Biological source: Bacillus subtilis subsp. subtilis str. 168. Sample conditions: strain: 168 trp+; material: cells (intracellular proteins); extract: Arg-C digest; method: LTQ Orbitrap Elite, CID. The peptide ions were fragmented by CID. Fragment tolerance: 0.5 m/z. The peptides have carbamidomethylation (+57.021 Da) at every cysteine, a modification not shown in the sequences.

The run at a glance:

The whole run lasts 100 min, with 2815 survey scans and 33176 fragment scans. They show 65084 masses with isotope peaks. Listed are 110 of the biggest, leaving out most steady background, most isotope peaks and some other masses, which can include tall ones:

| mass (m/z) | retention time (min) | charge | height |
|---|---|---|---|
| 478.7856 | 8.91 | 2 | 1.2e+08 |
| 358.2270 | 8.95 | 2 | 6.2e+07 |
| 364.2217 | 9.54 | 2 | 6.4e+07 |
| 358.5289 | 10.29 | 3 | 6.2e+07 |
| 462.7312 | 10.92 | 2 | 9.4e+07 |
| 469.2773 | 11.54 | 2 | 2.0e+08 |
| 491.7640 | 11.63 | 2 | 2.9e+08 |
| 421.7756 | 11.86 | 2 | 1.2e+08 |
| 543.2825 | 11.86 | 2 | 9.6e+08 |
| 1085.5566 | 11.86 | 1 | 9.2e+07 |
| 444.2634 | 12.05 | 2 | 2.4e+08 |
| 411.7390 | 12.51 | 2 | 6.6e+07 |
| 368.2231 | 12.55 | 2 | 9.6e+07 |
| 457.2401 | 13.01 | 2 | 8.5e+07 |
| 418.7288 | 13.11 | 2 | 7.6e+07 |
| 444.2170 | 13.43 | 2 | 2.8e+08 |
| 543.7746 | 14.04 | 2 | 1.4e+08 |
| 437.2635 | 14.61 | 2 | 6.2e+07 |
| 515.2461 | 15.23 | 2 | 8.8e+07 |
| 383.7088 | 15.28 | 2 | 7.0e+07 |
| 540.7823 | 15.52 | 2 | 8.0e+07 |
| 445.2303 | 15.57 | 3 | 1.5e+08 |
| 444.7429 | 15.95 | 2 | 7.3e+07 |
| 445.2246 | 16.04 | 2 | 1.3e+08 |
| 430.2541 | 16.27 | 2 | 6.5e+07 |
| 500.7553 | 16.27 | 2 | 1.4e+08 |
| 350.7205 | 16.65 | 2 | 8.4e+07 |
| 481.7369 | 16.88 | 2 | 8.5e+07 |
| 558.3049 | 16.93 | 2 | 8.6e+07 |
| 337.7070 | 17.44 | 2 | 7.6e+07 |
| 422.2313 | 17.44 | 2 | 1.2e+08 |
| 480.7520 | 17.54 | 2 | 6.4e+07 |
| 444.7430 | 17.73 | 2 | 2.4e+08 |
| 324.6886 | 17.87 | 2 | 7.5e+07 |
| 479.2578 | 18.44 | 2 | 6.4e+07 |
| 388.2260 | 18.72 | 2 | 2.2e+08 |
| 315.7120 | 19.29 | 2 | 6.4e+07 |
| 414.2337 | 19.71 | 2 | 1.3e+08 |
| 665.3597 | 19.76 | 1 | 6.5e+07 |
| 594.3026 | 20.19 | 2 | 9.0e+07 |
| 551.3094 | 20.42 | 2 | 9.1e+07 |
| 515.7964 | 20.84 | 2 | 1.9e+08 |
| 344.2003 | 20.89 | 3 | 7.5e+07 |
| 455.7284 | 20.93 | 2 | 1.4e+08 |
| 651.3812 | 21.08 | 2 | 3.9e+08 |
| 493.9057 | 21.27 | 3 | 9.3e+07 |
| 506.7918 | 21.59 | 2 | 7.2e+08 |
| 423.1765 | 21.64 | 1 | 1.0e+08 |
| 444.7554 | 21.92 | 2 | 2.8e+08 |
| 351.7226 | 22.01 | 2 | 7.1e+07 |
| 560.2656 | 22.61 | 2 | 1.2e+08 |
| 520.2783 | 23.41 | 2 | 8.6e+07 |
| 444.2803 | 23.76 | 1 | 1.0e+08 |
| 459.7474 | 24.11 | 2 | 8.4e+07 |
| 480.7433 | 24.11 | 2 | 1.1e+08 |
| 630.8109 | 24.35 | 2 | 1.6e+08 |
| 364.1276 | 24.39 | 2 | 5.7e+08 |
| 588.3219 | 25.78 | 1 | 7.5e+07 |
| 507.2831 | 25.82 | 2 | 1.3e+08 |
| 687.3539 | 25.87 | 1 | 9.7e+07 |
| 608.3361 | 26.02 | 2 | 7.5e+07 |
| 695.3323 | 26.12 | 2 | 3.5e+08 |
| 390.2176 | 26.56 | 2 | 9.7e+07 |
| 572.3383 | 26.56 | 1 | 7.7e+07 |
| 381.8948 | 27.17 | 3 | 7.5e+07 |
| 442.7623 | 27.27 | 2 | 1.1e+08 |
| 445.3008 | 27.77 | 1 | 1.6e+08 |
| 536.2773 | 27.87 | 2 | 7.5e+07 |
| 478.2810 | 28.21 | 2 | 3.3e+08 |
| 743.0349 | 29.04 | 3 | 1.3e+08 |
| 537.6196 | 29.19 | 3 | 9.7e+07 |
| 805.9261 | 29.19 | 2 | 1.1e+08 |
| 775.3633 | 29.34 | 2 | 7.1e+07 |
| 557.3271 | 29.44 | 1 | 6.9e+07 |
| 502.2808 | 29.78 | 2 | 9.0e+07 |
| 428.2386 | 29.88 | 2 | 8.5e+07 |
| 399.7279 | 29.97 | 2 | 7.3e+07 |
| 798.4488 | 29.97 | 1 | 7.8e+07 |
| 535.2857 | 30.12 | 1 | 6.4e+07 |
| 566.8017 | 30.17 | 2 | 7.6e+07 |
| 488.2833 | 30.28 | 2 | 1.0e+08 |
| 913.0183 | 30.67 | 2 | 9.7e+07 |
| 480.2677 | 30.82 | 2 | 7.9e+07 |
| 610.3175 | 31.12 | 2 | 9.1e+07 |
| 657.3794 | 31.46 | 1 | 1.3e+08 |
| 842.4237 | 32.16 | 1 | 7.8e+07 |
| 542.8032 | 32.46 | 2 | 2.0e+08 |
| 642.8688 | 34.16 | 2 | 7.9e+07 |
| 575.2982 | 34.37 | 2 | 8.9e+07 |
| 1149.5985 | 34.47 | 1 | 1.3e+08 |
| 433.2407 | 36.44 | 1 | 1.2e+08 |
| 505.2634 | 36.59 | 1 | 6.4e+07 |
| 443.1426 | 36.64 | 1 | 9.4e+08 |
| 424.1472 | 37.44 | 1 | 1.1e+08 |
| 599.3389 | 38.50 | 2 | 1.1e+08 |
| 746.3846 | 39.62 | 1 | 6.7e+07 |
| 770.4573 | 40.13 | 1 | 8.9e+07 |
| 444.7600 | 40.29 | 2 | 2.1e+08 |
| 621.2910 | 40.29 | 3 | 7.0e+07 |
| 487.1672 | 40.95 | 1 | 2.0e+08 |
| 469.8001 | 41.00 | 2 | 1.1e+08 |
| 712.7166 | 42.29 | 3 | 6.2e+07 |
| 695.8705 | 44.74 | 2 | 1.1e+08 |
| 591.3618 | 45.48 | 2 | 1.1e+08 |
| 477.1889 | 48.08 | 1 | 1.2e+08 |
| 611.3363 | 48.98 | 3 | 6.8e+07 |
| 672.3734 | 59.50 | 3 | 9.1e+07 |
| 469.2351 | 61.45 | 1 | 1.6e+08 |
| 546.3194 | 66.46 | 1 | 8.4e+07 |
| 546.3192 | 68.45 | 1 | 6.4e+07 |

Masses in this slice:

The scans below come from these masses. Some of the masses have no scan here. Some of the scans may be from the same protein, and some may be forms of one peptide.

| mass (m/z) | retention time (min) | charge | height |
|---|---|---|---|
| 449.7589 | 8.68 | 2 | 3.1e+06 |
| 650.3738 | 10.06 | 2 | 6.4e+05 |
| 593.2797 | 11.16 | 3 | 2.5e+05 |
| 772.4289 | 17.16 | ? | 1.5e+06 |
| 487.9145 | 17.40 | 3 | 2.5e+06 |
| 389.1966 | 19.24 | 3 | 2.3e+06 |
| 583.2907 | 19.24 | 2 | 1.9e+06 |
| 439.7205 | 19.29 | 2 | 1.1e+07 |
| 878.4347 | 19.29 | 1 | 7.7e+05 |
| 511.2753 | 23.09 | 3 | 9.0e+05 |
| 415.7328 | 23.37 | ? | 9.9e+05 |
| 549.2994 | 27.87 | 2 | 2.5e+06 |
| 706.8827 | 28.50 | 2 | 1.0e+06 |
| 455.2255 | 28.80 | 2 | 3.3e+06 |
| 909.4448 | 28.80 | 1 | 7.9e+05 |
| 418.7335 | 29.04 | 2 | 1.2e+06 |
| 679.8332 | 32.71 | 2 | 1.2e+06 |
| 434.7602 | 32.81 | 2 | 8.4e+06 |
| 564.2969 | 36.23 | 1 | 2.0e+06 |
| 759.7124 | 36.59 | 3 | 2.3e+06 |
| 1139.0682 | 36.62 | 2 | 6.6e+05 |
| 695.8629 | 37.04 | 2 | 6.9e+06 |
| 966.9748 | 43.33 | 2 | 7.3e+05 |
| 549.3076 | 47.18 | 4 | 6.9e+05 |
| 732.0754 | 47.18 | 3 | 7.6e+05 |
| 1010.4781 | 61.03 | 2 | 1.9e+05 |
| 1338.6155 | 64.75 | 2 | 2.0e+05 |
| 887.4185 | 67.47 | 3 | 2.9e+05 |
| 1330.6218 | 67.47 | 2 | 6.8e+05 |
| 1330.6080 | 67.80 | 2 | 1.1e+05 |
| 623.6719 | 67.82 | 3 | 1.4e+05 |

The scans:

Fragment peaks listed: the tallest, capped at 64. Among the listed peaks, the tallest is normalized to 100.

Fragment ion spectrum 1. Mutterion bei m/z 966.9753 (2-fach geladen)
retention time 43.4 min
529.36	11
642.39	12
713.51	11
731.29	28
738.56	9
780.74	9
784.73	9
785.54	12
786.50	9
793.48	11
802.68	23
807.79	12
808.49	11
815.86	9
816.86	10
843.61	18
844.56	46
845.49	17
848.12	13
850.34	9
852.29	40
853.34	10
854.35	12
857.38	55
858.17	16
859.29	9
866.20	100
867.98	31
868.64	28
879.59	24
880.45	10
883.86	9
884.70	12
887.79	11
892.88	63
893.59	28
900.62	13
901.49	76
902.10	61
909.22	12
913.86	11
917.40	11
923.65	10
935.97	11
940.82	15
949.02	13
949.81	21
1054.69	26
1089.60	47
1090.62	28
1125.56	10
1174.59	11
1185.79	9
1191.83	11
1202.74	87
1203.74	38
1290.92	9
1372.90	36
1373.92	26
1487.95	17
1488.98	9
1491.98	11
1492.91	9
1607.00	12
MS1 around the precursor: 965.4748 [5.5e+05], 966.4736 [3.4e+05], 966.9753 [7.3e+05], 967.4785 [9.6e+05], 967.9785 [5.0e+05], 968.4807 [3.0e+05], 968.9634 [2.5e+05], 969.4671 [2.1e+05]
Annotation:
  731.29 y7+
  844.56 y8+
  1054.69 y10+
  1191.83 y11+
  1491.98 y14+
  1607.00 y15+
  867.98 y16++
  879.59 b8+
  1089.60 b10+
  1202.74 b11+
  1372.90 b13+
  1487.95 b14+
  866.20 b16++
  901.49 b17++
  713.51 y7-H2O+
  1185.79 b11-NH3+
  845.49 y8+ isotope
  880.45 b8+ isotope
  1090.62 b10+ isotope
  1203.74 b11+ isotope
  1373.92 b13+ isotope
  1488.98 b14+ isotope
  1492.91 y14+ isotope
Peptide candidates:
1) VVQDGNEHPIIGLDNEAL, 0.90
Protein: NAD kinase 2 (nadK2, O34934)

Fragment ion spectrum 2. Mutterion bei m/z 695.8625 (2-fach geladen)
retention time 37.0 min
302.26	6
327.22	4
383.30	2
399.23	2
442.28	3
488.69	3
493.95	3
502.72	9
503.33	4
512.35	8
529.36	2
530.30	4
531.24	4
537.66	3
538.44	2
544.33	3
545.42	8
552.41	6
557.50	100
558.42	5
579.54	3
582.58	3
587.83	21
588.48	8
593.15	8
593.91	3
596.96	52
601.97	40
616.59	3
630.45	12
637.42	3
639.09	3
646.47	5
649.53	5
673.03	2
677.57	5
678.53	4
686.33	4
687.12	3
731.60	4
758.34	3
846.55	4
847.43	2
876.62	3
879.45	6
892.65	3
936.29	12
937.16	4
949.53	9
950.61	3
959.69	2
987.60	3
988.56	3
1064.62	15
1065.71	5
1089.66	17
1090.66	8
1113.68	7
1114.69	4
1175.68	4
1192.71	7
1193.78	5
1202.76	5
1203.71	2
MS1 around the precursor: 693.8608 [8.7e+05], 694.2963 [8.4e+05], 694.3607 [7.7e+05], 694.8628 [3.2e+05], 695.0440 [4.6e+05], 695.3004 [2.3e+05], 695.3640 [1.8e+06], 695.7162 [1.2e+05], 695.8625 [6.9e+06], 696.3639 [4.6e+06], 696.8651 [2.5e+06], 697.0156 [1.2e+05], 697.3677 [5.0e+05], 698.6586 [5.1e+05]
Relative to scan 1, this peptide measures about 542.23 Da lighter. The peaks in common include scan 1's b8+, b10+ and b11+. Moved by the same mass, divided by the ion's charge: that scan's b17++ to 630.45 (b12++ here), y8+ to 302.26 (y3+ here), y10+ to 512.35 (y5+ here), y11+ to 649.53 (y6+ here), y14+ to 949.53 (y9+ here).
Annotation:
  302.26 y3+
  512.35 y5+
  649.53 y6+
  892.65 y8+
  949.53 y9+
  1064.62 y10+
  1192.71 y11+
  596.96 y11++
  327.22 b3+
  442.28 b4+
  879.45 b8+
  1089.66 b10+
  545.42 b10++
  1202.76 b11+
  601.97 b11++
  630.45 b12++
  1175.68 y11-NH3+
  587.83 y11-H2O++
  950.61 y9+ isotope
  1065.71 y10+ isotope
  1090.66 b10+ isotope
  1193.78 y11+ isotope
  1203.71 b11+ isotope
Peptide candidates:
1) VVQDGNEHPIIGL, 0.99
Protein: NAD kinase 2 (nadK2, O34934)

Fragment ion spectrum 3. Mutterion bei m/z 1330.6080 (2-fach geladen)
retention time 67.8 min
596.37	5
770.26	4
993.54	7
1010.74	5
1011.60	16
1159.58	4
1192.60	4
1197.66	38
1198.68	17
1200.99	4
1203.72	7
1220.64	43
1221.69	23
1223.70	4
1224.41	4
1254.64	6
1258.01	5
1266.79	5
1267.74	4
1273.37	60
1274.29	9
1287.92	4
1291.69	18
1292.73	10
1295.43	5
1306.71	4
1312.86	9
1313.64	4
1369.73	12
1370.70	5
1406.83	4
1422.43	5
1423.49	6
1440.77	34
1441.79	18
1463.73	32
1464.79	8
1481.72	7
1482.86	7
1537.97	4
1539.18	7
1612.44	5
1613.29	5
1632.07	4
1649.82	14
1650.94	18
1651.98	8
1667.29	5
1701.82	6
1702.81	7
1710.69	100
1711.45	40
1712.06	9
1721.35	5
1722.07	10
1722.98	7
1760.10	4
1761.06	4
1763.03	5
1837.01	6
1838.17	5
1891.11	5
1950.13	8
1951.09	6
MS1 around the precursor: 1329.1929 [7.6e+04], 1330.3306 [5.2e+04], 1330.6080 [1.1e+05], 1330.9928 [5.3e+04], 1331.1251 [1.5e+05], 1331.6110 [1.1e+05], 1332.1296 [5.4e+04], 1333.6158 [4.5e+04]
Annotation:
  596.37 y5+
  1220.64 y11+
  1291.69 y12+
  1406.83 y13+
  1463.73 y14+
  1649.82 y15+
  1763.03 y16+
  1891.11 y17+
  1011.60 b8+
  1197.66 b9+
  1254.64 b10+
  1369.73 b11+
  1440.77 b12+
  1537.97 b13+
  1650.94 b14+
  1722.07 b15+
  1837.01 b16+
  1950.13 b17+
  1203.72 y11-NH3+
  1198.68 b9+ isotope
  1221.69 y11+ isotope
  1292.73 y12+ isotope
  1370.70 b11+ isotope
  1441.79 b12+ isotope
  1464.79 y14+ isotope
  1651.98 b14+ isotope
  1722.98 b15+ isotope
  1838.17 b16+ isotope
  1951.09 b17+ isotope
Peptide candidates:
1) SYYNLEKLWGDAPLADLDFGMNQ, 0.99
Protein: Ribosomal silencing factor RsfS (rsfS, P54457)

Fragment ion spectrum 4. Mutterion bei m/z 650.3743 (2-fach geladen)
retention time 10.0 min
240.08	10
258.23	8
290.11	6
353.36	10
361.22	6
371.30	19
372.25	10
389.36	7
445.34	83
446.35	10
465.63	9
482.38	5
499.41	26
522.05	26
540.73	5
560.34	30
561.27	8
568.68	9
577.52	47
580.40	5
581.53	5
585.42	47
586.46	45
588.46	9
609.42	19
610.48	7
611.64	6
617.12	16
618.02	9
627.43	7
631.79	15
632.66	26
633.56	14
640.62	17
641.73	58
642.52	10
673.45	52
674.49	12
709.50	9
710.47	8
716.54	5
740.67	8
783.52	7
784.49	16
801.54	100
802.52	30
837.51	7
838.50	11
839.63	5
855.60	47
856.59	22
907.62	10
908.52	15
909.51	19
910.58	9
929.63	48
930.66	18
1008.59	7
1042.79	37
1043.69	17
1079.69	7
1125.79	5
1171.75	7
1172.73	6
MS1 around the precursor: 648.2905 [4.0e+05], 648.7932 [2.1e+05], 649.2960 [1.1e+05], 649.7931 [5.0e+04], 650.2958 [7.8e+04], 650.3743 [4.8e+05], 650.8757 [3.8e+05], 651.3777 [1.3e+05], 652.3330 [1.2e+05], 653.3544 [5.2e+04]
Annotation: -
Peptide candidates: unidentified

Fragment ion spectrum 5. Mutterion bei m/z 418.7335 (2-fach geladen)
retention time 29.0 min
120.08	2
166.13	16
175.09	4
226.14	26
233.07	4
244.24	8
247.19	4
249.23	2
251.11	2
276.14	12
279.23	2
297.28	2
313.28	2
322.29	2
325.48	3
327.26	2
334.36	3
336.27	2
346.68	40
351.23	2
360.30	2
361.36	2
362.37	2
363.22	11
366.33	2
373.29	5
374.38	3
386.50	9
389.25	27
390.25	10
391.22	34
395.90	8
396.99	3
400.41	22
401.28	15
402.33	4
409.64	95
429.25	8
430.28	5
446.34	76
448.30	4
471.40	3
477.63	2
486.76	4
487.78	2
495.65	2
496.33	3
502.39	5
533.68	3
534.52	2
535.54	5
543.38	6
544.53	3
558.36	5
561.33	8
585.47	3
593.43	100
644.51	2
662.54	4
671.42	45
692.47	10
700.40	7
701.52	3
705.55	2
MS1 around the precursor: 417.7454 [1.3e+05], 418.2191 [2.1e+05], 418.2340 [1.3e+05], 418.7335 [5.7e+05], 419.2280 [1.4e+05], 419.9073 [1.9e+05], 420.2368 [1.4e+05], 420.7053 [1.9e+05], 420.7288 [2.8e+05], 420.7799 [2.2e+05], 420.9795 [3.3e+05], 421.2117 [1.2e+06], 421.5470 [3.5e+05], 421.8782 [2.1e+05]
Annotation:
  175.09 y1+
  276.14 y2+
  389.25 y3+
  446.34 y4+
  593.43 y5+
  692.47 y6+
  346.68 y6++
  244.24 b3+
  391.22 b4+
  448.30 b5+
  561.33 b6+
  662.54 b7+
  429.25 y4-NH3+
  226.14 b3-H2O+
  373.29 b4-H2O+
  543.38 b6-H2O+
  363.22 a4+
  409.64 parent-H2O++
  120.08 F immonium
  390.25 y3+ isotope
  544.53 b6-H2O+ isotope
Peptide candidates:
1) GSVFGLTR, 0.98
Protein: Glycerol kinase (glpK, P18157)

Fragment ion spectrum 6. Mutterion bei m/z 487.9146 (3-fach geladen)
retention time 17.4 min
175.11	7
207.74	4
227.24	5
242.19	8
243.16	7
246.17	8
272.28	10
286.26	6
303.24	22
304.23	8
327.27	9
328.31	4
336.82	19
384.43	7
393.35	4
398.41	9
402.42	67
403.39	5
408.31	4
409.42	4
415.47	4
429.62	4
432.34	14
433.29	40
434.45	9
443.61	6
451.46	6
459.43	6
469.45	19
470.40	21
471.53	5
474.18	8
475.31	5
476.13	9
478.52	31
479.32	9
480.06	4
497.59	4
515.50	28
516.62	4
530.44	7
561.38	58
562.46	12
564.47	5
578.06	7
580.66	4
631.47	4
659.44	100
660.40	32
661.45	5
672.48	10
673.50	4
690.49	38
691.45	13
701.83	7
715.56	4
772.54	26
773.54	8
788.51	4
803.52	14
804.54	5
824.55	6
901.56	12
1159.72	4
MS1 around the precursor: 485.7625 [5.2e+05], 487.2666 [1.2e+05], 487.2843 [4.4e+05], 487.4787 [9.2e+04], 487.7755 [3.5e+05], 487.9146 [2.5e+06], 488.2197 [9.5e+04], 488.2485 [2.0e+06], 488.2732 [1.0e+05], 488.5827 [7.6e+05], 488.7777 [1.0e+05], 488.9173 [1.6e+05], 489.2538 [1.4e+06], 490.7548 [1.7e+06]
Annotation:
  175.11 y1+
  303.24 y2+
  432.34 y3+
  561.38 y4+
  690.49 y5+
  803.52 y6+
  402.42 y6++
  515.50 y8++
  433.29 b3+
  530.44 b4+
  659.44 b5+
  772.54 b6+
  901.56 b7+
  451.46 b7++
  1159.72 b9+
  336.82 y5-H2O++
  393.35 y6-H2O++
  434.45 b3+ isotope
  562.46 y4+ isotope
  660.40 b5+ isotope
  691.45 y5+ isotope
  773.54 b6+ isotope
  804.54 y6+ isotope
Peptide candidates:
1) RFEPELEEEKR, 0.99
Protein: Glycerol kinase (glpK, P18157)

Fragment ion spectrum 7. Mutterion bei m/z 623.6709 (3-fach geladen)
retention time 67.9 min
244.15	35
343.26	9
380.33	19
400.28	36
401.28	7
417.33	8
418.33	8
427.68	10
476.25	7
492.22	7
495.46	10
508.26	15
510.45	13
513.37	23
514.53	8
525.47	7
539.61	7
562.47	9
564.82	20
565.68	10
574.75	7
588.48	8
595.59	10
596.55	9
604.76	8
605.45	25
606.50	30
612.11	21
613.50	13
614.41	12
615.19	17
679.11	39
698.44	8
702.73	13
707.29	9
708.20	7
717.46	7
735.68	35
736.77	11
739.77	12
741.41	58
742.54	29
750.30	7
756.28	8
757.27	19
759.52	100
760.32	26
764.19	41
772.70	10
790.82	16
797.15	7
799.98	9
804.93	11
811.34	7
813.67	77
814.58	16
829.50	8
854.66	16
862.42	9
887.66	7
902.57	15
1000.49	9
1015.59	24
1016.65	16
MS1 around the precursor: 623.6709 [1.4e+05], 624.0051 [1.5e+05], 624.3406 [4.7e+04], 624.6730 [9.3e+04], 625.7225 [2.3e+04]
Annotation:
  244.15 y2+
  343.26 y3+
  400.28 y4+
  513.37 y5+
  741.41 y7+
  854.66 y8+
  427.68 y8++
  606.50 y11++
  757.27 y13++
  902.57 b7+
  1015.59 b8+
  508.26 b8++
  564.82 b9++
  679.11 b11++
  735.68 b12++
  764.19 b13++
  813.67 b14++
  862.42 b15++
  756.28 b6-NH3+
  613.50 b10-H2O++
  401.28 y4+ isotope
  514.53 y5+ isotope
  742.54 y7+ isotope
  1016.65 b8+ isotope
Peptide candidates:
1) DLKWDDELLDILGVPK, 0.99
Protein: Glycerol kinase (glpK, P18157)

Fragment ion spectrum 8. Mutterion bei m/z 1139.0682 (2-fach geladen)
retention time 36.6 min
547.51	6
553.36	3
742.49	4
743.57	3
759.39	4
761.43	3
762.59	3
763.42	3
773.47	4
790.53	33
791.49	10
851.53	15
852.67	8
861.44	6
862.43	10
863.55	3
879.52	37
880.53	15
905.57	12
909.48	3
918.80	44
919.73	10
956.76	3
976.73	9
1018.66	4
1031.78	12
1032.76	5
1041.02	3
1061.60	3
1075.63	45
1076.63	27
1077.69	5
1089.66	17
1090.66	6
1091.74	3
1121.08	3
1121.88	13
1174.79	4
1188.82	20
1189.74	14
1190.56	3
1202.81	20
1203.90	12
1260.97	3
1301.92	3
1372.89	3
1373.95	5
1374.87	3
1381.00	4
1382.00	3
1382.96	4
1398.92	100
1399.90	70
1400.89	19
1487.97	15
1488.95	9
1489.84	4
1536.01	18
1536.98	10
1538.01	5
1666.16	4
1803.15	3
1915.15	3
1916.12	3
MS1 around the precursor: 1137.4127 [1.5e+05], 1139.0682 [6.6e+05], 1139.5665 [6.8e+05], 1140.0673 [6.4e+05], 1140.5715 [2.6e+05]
Against scan 1, this peptide measures about 344.19 Da heavier. Shared peaks include scan 1's b8+, b10+, b11+, b13+ and b14+. Shifted by that mass: scan 1's y7+ to 1075.63 (y10+ here), y8+ to 1188.82 (y11+ here), y10+ to 1398.92 (y13+ here), y11+ to 1536.01 (y14+ here).
Annotation:
  547.51 y5+
  790.53 y7+
  905.57 y8+
  1018.66 y9+
  1075.63 y10+
  1188.82 y11+
  1301.92 y12+
  1398.92 y13+
  1536.01 y14+
  918.80 y17++
  742.49 b7+
  879.52 b8+
  976.73 b9+
  1089.66 b10+
  1202.81 b11+
  1372.89 b13+
  1487.97 b14+
  1915.15 b18+
  773.47 y7-NH3+
  1381.00 y13-H2O+
  861.44 b8-H2O+
  862.43 b8-NH3+
  851.53 a8+
  1061.60 a10+
  1174.79 a11+
  791.49 y7+ isotope
  863.55 b8-NH3+ isotope
  880.53 b8+ isotope
  1076.63 y10+ isotope
  1090.66 b10+ isotope
  1189.74 y11+ isotope
  1203.90 b11+ isotope
  1382.00 y13-H2O+ isotope
  1399.90 y13+ isotope
  1488.95 b14+ isotope
  1536.98 y14+ isotope
  1916.12 b18+ isotope
Peptide candidates:
1) VVQDGNEHPIIGLDNEALSTR, 0.99
Protein: NAD kinase 2 (nadK2, O34934)

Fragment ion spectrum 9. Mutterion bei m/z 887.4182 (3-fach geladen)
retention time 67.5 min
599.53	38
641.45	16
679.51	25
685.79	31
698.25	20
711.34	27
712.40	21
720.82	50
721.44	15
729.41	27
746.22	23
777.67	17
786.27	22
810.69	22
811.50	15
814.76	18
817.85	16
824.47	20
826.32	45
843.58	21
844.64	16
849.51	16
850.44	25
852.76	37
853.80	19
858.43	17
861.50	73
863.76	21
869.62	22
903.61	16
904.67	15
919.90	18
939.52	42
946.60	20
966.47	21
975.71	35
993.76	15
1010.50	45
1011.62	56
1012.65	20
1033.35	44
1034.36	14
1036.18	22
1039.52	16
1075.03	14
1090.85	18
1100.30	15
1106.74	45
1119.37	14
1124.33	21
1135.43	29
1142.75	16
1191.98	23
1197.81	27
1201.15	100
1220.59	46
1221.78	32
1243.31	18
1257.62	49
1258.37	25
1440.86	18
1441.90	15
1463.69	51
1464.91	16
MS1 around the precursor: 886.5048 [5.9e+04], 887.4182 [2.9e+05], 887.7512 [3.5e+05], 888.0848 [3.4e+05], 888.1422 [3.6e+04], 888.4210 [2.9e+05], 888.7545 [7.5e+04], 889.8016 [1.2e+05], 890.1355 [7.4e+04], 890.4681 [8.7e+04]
The same neutral mass as scan 3, in a different charge state and at about the same time. The peaks in common include that scan's b8+, b12+, y11+ and y14+.
Annotation:
  711.34 y6+
  824.47 y7+
  939.52 y8+
  1010.50 y9+
  1220.59 y11+
  1463.69 y14+
  1124.33 y20++
  641.45 b5+
  1011.62 b8+
  599.53 b9++
  685.79 b11++
  1440.86 b12+
  720.82 b12++
  826.32 b14++
  861.50 b15++
  975.71 b17++
  1033.35 b18++
  1106.74 b19++
  1135.43 b20++
  1257.62 b22++
  1012.65 b8+ isotope
  1221.78 y11+ isotope
  1441.90 b12+ isotope
Peptide candidates:
1) SYYNLEKLWGDAPLADLDFGMNQ, 0.99
Protein: Ribosomal silencing factor RsfS (rsfS, P54457)

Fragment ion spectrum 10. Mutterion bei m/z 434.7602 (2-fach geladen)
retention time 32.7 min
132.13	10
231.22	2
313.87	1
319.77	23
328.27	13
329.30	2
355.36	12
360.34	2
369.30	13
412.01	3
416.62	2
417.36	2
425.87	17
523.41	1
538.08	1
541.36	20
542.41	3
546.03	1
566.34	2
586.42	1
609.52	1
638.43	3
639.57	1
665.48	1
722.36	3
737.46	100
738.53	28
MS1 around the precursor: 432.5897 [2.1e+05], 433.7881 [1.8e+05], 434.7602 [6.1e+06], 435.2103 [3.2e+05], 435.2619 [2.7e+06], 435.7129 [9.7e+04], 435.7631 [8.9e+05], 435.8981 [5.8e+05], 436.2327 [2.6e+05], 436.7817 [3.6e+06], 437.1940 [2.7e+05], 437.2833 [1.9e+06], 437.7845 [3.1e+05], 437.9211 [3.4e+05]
Annotation:
  132.13 y1+
  231.22 y2+
  328.27 y3+
  541.36 b5+
  638.43 b6+
  319.77 b6++
  737.46 b7+
  369.30 b7++
  722.36 y7-H2O+
  360.34 b7-H2O++
  425.87 parent-H2O++
  542.41 b5+ isotope
  639.57 b6+ isotope
  738.53 b7+ isotope
Peptide candidates:
1) KPDSLPVL, 0.70
Protein: Repressor Rok (rok, O34857), if the peptide is right

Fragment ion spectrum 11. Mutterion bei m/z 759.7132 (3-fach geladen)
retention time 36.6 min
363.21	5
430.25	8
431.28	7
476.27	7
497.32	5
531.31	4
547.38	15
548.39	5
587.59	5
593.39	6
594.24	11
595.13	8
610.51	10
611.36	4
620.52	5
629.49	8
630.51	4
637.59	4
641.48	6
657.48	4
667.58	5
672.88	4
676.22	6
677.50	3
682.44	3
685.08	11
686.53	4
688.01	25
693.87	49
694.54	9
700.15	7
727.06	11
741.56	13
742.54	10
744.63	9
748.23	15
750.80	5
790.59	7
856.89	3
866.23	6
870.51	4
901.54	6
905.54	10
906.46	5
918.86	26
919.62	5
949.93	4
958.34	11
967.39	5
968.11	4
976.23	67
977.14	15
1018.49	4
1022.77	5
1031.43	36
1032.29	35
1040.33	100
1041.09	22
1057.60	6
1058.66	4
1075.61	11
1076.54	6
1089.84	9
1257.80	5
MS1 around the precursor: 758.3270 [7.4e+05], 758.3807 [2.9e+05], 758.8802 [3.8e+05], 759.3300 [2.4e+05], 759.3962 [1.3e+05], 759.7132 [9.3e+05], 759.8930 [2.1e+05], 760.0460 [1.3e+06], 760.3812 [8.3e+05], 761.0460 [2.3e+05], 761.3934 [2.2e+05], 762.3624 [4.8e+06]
Same neutral mass as scan 8, in a different charge state and at about the same time. Shared peaks include scan 8's y5+, y7+, y8+, y9+, y10+ and y17++.
Annotation:
  363.21 y3+
  476.27 y4+
  547.38 y5+
  790.59 y7+
  905.54 y8+
  1018.49 y9+
  1075.61 y10+
  700.15 y13++
  918.86 y17++
  976.23 y18++
  1040.33 y19++
  693.87 y19+++
  1089.84 y20++
  727.06 y20+++
  744.63 b14++
  866.23 b16++
  901.54 b17++
  958.34 b18++
  548.39 y5+ isotope
  906.46 y8+ isotope
  1076.54 y10+ isotope
Peptide candidates:
1) VVQDGNEHPIIGLDNEALSTR, 0.99
Protein: NAD kinase 2 (nadK2, O34934)

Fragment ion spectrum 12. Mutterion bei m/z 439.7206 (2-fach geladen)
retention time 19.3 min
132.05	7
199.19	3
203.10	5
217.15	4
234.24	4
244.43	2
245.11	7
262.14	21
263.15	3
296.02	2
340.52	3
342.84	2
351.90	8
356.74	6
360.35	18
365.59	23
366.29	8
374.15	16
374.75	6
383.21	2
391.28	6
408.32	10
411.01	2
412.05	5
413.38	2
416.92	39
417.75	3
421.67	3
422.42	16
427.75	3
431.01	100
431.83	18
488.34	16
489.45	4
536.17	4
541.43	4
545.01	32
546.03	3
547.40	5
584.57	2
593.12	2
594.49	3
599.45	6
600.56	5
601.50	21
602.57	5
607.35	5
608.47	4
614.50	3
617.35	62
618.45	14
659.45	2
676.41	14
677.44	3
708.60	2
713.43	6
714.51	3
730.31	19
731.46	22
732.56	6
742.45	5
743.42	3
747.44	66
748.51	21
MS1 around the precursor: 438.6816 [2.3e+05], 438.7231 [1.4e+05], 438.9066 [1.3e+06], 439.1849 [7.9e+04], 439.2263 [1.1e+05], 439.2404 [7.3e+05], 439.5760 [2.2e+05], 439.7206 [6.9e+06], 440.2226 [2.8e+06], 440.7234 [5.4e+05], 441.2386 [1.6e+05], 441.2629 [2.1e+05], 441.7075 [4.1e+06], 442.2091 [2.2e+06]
Annotation:
  203.10 y2+
  488.34 y4+
  617.35 y5+
  731.46 y6+
  262.14 b2+
  391.28 b3+
  547.40 b4+
  676.41 b5+
  747.44 b6+
  599.45 y5-H2O+
  713.43 y6-H2O+
  245.11 b2-NH3+
  374.15 b3-NH3+
  730.31 b6-NH3+
  234.24 a2+
  431.01 parent-H2O++
  489.45 y4+ isotope
  618.45 y5+ isotope
  677.44 b5+ isotope
  714.51 y6-H2O+ isotope
  732.56 y6+ isotope
  748.51 b6+ isotope
Peptide candidates:
1) FNEREAL, 0.99
Protein: Repressor Rok (rok, O34857)

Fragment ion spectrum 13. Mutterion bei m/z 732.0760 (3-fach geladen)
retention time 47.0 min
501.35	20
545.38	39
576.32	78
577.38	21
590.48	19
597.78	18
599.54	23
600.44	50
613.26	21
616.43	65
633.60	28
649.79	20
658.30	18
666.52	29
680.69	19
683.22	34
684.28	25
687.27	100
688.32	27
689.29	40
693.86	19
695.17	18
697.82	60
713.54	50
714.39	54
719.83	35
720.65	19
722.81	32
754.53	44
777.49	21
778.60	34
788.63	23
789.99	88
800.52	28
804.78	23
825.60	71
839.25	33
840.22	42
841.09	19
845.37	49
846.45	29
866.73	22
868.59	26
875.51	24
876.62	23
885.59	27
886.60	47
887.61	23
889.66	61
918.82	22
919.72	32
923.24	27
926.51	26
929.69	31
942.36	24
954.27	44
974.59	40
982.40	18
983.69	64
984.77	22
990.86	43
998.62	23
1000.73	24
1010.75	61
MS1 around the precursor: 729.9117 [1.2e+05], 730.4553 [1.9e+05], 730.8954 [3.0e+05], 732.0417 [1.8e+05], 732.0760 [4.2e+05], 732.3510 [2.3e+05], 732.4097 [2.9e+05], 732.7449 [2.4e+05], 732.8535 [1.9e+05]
Annotation:
  545.38 y4+
  616.43 y5+
  687.27 y6+
  800.52 y7+
  929.69 y8+
  1000.73 y9+
  885.59 b8+
  633.60 b12++
  697.82 b13++
  754.53 b14++
  789.99 b15++
  825.60 b16++
  889.66 b17++
  954.27 b18++
  1010.75 b19++
  688.32 y6+ isotope
Peptide candidates:
1) SEKKPDSLPVLAELAAQEIR, 0.99
Protein: Repressor Rok (rok, O34857)

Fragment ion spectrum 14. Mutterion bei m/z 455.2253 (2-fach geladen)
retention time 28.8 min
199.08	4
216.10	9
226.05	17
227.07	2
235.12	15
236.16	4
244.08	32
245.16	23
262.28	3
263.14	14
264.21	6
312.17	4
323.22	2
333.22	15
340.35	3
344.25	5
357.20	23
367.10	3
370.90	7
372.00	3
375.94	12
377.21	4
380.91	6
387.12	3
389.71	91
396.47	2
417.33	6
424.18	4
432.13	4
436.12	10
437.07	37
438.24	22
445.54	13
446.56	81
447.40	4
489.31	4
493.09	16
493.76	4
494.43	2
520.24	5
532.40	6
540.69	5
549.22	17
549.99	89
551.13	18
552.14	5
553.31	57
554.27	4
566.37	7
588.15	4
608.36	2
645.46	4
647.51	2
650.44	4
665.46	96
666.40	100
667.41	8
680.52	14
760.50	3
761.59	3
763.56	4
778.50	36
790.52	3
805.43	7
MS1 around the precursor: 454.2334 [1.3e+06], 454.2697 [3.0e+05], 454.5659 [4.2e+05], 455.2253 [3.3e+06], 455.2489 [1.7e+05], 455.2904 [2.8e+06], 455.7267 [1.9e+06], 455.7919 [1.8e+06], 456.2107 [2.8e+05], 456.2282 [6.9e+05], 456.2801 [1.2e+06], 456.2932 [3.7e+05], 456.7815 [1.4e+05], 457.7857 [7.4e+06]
Annotation:
  262.28 y2+
  553.31 y4+
  666.40 y5+
  244.08 b2+
  357.20 b3+
  520.24 b4+
  226.05 b2-H2O+
  216.10 a2+
  446.56 parent-H2O++
  554.27 y4+ isotope
  667.41 y5+ isotope
Peptide candidates:
1) NELYKGW, 0.90
Protein: Glycerol kinase (glpK, P18157)

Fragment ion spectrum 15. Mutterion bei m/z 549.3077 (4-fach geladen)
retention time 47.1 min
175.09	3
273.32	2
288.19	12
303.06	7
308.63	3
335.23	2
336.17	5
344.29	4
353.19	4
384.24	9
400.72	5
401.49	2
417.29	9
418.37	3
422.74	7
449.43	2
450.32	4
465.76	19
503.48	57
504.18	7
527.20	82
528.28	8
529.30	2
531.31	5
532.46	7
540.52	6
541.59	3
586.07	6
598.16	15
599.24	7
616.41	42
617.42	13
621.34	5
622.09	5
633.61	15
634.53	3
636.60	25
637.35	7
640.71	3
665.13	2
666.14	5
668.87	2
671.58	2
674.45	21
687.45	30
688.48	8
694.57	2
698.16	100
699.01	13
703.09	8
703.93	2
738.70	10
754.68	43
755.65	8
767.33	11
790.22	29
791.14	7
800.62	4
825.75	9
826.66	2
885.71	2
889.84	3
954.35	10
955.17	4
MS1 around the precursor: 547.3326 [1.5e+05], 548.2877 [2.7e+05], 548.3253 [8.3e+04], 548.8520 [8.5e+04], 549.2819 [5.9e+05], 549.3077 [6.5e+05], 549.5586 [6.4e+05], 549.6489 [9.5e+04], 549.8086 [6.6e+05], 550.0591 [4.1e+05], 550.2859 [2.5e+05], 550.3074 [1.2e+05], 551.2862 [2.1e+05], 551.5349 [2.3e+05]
Same neutral mass as scan 13, in a different charge state and at about the same time. Shared peaks include that scan's b13++, b14++, b15++, b16++, b18++, y5+, y6+ and y7+.
Annotation:
  175.09 y1+
  288.19 y2+
  417.29 y3+
  616.41 y5+
  687.45 y6+
  800.62 y7+
  885.71 b8+
  633.61 b12++
  698.16 b13++
  754.68 b14++
  503.48 b14+++
  790.22 b15++
  527.20 b15+++
  825.75 b16++
  954.35 b18++
  636.60 b18+++
  674.45 b19+++
  598.16 b11++ or y11-H2O++
  703.09 y13-H2O++ or y19+++
  418.37 y3+ isotope
  617.42 y5+ isotope
  688.48 y6+ isotope
Peptide candidates:
1) SEKKPDSLPVLAELAAQEIR, 0.99
Protein: Repressor Rok (rok, O34857)

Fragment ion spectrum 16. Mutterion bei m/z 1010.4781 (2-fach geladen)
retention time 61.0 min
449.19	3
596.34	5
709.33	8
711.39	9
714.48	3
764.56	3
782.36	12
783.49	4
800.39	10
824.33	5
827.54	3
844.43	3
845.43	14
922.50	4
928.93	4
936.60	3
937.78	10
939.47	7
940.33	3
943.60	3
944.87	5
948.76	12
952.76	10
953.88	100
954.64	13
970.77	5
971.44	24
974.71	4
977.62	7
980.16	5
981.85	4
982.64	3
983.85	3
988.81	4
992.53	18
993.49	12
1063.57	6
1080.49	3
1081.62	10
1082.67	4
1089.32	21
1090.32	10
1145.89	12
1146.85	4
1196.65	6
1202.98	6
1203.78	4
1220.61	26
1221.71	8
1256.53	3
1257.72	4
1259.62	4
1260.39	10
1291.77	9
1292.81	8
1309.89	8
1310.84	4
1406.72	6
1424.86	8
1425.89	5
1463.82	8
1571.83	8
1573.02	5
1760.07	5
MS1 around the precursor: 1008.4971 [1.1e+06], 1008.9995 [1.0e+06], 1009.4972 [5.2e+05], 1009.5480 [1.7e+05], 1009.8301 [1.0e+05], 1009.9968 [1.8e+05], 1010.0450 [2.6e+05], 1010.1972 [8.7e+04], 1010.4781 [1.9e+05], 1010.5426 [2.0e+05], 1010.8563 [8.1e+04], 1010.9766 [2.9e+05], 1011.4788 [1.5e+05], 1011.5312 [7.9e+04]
Against scan 3, this peptide measures about 640.26 Da lighter. Recurring here: scan 3's y11+ and y14+. Moved by the same mass: scan 3's b12+ to 800.39 (b7+ here), b15+ to 1081.62 (b10+ here), b16+ to 1196.65 (b11+ here), b17+ to 1309.89 (b12+ here).
Annotation:
  449.19 y4+
  711.39 y6+
  824.33 y7+
  939.47 y8+
  1220.61 y11+
  1463.82 y14+
  800.39 b7+
  1081.62 b10+
  1196.65 b11+
  1309.89 b12+
  1424.86 b13+
  1571.83 b14+
  1760.07 b16+
  922.50 y8-NH3+
  782.36 b7-H2O+
  1063.57 b10-H2O+
  992.53 b9-H2O+ or y9-H2O+
  1291.77 y12+ or b12-H2O+
  940.33 y8+ isotope
  1082.67 b10+ isotope
  1221.71 y11+ isotope
  1310.84 b12+ isotope
  1425.89 b13+ isotope
  1573.02 b14+ isotope
Peptide candidates:
1) EKLWGDAPLADLDFGMNQ, 0.99
Protein: Ribosomal silencing factor RsfS (rsfS, P54457)

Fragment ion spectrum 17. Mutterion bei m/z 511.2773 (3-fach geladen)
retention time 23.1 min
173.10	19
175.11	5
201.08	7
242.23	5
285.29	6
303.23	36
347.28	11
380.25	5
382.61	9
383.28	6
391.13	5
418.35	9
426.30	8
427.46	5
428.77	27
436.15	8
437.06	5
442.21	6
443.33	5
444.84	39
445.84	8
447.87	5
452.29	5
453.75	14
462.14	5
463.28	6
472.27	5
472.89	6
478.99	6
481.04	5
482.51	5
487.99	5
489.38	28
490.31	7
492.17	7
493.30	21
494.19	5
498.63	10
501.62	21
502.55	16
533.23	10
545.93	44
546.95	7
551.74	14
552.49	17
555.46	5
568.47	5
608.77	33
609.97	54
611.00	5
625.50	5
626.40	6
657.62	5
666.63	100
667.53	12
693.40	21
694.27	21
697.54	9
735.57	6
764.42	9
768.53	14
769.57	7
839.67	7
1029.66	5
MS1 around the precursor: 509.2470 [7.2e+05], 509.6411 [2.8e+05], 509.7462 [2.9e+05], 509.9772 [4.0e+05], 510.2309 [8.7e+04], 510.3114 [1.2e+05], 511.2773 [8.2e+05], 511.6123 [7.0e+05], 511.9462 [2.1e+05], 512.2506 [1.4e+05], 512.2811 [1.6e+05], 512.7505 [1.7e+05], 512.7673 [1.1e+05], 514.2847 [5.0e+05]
Annotation:
  175.11 y1+
  303.23 y2+
  533.23 y4+
  693.40 y5+
  347.28 y5++
  764.42 y6+
  453.75 y8++
  489.38 y9++
  545.93 y10++
  609.97 y11++
  666.63 y12++
  201.08 b2+
  555.46 b5+
  626.40 b6+
  697.54 b7+
  768.53 b8+
  839.67 b9+
  285.29 y2-H2O+
  173.10 a2+
  418.35 y3+ or y7++
  444.84 y12+++ or y8-H2O++
  769.57 b8+ isotope
Peptide candidates:
1) SILKIAAAACDDKR, 0.99
Protein: Ribosomal silencing factor RsfS (rsfS, P54457)

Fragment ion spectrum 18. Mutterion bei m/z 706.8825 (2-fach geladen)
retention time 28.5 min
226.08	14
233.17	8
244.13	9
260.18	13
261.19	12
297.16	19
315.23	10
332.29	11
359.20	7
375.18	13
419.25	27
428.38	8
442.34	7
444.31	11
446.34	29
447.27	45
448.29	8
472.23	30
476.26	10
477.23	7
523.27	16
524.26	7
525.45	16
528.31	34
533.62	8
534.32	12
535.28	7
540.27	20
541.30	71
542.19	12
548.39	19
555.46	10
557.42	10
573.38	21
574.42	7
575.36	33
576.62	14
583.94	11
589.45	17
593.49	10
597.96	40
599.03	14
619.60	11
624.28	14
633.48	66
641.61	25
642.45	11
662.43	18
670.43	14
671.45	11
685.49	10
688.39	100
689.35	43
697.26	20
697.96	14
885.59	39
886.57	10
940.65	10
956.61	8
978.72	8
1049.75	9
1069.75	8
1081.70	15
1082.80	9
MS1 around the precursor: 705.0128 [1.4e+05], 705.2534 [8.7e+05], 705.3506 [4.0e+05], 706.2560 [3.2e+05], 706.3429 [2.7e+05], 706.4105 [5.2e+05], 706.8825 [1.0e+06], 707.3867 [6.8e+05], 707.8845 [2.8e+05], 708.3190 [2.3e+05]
Annotation:
  332.29 y3+
  528.31 y5+
  641.61 y6+
  940.65 y9+
  685.49 b6+
  885.59 b8+
  1081.70 b10+
  541.30 b10++
  597.96 b11++
  633.48 b12++
  697.96 parent-H2O++
  642.45 y6+ isotope
  886.57 b8+ isotope
  1082.80 b10+ isotope
Peptide candidates:
1) SEKKPDSLPVLAE, 0.99
Protein: Repressor Rok (rok, O34857)

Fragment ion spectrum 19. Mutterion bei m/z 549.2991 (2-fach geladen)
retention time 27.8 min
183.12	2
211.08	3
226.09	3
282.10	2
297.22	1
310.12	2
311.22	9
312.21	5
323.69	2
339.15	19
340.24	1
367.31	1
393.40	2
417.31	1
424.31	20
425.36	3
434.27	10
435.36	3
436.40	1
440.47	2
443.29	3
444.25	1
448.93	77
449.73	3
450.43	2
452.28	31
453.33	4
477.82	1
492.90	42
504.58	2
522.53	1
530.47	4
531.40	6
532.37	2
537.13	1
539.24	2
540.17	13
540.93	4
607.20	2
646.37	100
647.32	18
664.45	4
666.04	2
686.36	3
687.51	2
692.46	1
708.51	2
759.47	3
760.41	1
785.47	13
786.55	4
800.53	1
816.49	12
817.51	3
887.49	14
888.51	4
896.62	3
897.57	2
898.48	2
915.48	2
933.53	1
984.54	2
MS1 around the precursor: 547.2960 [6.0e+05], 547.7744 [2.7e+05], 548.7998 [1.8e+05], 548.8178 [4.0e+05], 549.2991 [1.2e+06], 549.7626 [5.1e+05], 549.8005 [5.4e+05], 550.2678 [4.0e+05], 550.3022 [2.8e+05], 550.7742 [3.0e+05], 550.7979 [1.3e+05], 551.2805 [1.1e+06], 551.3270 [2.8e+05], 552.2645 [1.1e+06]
Annotation:
  434.27 y4+
  646.37 y6+
  759.47 y7+
  816.49 y8+
  887.49 y9+
  492.90 y10++
  211.08 b2+
  339.15 b4+
  452.28 b5+
  664.45 b7+
  531.40 b6-H2O+
  183.12 a2+
  311.22 a4+
  424.31 a5+
  540.17 parent-H2O++
  435.36 y4+ isotope
  453.33 b5+ isotope
  532.37 b6-H2O+ isotope
  647.32 y6+ isotope
  760.41 y7+ isotope
  817.51 y8+ isotope
  888.51 y9+ isotope
Peptide candidates:
1) LPAGIPDGTTR, 0.99
Protein: Repressor Rok (rok, O34857)

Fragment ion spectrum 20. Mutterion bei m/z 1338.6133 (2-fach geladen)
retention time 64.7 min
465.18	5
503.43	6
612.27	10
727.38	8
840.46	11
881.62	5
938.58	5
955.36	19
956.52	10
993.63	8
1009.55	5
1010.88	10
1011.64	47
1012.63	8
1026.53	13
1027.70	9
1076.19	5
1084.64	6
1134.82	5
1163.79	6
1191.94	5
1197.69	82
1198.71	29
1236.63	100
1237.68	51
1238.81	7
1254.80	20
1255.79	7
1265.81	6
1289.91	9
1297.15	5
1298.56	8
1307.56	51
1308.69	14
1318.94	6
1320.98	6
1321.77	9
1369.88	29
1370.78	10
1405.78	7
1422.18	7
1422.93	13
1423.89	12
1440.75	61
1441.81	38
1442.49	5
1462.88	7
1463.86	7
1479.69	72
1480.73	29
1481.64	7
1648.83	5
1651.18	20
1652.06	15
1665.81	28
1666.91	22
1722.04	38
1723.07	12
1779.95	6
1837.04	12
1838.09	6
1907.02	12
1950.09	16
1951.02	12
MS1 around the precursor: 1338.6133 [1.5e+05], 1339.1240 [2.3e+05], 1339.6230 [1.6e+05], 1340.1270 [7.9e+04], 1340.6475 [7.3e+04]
Relative to scan 9, the neutral mass is about 15.98 Da heavier. Recurring here: scan 9's b8+ and b12+. Shifted by that mass, divided by the ion's charge: scan 9's b22++ to 1265.81, y6+ to 727.38, y7+ to 840.46, y8+ to 955.36, y9+ to 1026.53.
Annotation:
  465.18 y4+
  612.27 y5+
  727.38 y6+
  840.46 y7+
  955.36 y8+
  1026.53 y9+
  1236.63 y11+
  1307.56 y12+
  1479.69 y14+
  1665.81 y15+
  1907.02 y17+
  1011.64 b8+
  1197.69 b9+
  1254.80 b10+
  1369.88 b11+
  1440.75 b12+
  1722.04 b15+
  1837.04 b16+
  1950.09 b17+
  1265.81 b22++
  938.58 y8-NH3+
  1405.78 y13-NH3+
  1462.88 y14-NH3+
  1648.83 y15-NH3+
  881.62 b7-NH3+
  993.63 b8-H2O+
  1422.93 y13+ or b12-H2O+
  956.52 y8+ isotope
  1012.63 b8+ isotope
  1027.70 y9+ isotope
  1198.71 b9+ isotope
  1237.68 y11+ isotope
  1255.79 b10+ isotope
  1308.69 y12+ isotope
  1370.78 b11+ isotope
  1441.81 b12+ isotope
  1463.86 y14-NH3+ isotope
  1480.73 y14+ isotope
  1666.91 y15+ isotope
  1723.07 b15+ isotope
  1838.09 b16+ isotope
  1951.02 b17+ isotope
Peptide candidates:
1) SYYNLEKLWGDAPLADLDFGM[Oxidation]NQ, 0.99
Protein: Ribosomal silencing factor RsfS (rsfS, P54457)

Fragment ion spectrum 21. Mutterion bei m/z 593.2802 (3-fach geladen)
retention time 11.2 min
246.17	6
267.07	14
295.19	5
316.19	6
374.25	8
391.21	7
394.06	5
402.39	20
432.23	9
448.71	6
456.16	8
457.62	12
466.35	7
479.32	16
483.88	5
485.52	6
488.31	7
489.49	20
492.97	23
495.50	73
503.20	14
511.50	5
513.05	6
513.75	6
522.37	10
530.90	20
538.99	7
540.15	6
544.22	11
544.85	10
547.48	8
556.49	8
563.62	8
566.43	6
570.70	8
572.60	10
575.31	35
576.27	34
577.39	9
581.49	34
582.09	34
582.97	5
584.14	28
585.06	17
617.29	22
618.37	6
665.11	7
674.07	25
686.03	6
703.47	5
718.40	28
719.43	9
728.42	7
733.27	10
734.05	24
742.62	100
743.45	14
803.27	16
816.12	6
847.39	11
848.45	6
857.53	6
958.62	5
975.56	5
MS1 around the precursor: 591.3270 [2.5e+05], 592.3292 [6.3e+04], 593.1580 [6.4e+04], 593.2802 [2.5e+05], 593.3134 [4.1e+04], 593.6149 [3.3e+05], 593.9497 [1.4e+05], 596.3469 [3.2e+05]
Annotation:
  246.17 y2+
  374.25 y3+
  503.20 y4+
  617.29 y5+
  718.40 y6+
  847.39 y7+
  975.56 y8+
  488.31 y8++
  674.07 y11++
  742.62 y12++
  495.50 y12+++
  816.12 y13++
  295.19 b2+
  432.23 b3+
  803.27 b6+
  402.39 b6++
  466.35 b7++
  530.90 b8++
  581.49 b9++
  479.32 y8-H2O++
  267.07 a2+
  618.37 y5+ isotope
  719.43 y6+ isotope
  848.45 y7+ isotope
Peptide candidates:
1) FFHKQDQETNEQAR, 0.99
Protein: NAD kinase 2 (nadK2, O34934)

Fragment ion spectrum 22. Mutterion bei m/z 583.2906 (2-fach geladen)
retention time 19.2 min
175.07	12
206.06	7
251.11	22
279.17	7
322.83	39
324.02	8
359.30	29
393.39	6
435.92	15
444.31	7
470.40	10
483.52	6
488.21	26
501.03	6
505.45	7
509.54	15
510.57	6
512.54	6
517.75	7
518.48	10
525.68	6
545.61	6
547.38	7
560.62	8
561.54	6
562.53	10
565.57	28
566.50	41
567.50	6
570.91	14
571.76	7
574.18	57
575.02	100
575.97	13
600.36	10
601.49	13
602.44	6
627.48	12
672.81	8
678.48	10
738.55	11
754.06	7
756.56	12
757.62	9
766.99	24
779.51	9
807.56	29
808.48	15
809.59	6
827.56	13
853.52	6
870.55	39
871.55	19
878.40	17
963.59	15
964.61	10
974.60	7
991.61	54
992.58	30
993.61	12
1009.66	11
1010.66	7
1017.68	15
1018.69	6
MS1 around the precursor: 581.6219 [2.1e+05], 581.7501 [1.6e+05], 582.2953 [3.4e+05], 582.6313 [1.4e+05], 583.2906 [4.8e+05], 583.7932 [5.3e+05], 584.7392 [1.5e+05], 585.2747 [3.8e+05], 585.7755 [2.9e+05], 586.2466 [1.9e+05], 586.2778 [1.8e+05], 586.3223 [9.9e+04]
Annotation:
  175.07 y1+
  359.30 y3+
  488.21 y4+
  322.83 y5++
  444.31 y7++
  517.75 y8++
  279.17 b2+
  393.39 b3+
  678.48 b5+
  807.56 b6+
  878.40 b7+
  991.61 b8+
  470.40 y4-H2O+
  627.48 y5-NH3+
  974.60 b8-NH3+
  251.11 a2+
  574.18 parent-H2O++
  808.48 b6+ isotope
  992.58 b8+ isotope
Peptide candidates:
1) MFNEREALR, 0.95
Protein: Repressor Rok (rok, O34857)

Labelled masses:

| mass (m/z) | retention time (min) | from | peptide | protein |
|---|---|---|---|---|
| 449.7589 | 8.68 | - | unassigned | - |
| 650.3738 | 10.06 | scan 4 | unassigned | - |
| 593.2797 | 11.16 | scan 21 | FFHKQDQETNEQAR | nadK2 |
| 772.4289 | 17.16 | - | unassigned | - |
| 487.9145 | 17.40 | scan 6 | RFEPELEEEKR | glpK |
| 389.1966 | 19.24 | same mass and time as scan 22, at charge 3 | MFNEREALR | rok |
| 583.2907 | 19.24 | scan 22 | MFNEREALR | rok |
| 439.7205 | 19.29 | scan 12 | FNEREAL | rok |
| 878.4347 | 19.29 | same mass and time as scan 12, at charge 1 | FNEREAL | rok |
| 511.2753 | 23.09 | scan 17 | SILKIAAAACDDKR | rsfS |
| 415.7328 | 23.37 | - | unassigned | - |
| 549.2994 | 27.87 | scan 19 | LPAGIPDGTTR | rok |
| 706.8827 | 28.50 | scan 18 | SEKKPDSLPVLAE | rok |
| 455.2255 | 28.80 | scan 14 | NELYKGW | glpK |
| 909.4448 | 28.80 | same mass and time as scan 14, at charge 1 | NELYKGW | glpK |
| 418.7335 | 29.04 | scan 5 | GSVFGLTR | glpK |
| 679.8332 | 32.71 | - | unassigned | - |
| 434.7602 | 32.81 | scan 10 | KPDSLPVL (uncertain) | rok, if the peptide is right |
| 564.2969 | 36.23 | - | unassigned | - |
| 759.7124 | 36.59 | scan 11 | VVQDGNEHPIIGLDNEALSTR | nadK2 |
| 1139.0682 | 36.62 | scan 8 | VVQDGNEHPIIGLDNEALSTR | nadK2 |
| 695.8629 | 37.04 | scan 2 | VVQDGNEHPIIGL | nadK2 |
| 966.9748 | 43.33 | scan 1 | VVQDGNEHPIIGLDNEAL | nadK2 |
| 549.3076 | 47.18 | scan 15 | SEKKPDSLPVLAELAAQEIR | rok |
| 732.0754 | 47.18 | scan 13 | SEKKPDSLPVLAELAAQEIR | rok |
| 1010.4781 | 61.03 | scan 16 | EKLWGDAPLADLDFGMNQ | rsfS |
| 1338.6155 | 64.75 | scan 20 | SYYNLEKLWGDAPLADLDFGM[Oxidation]NQ | rsfS |
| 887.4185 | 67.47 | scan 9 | SYYNLEKLWGDAPLADLDFGMNQ | rsfS |
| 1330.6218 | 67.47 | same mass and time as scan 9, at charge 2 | SYYNLEKLWGDAPLADLDFGMNQ | rsfS |
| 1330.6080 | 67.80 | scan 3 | SYYNLEKLWGDAPLADLDFGMNQ | rsfS |
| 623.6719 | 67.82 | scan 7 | DLKWDDELLDILGVPK | glpK |

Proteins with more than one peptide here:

- Scans 1, 2, 8, 11 and 21: 4 peptides of NAD kinase 2 (nadK2, O34934). These scans cover residues 10-23 and 214-234 of its 267 residues.
- Scans 3, 9, 16, 17 and 20: 3 peptides of Ribosomal silencing factor RsfS (rsfS, P54457). These scans cover residues 5-18 and 96-118 of its 118 residues.
- Scans 5, 6, 7 and 14: 4 peptides of Glycerol kinase (glpK, P18157). These scans cover residues 195-210, 361-368 and 468-485 of its 496 residues.
- Scans 12, 13, 15, 18, 19 and 22: 5 peptides of Repressor Rok (rok, O34857). These scans cover residues 1-9, 55-74 and 95-105 of its 191 residues. Scan 10 may belong here too.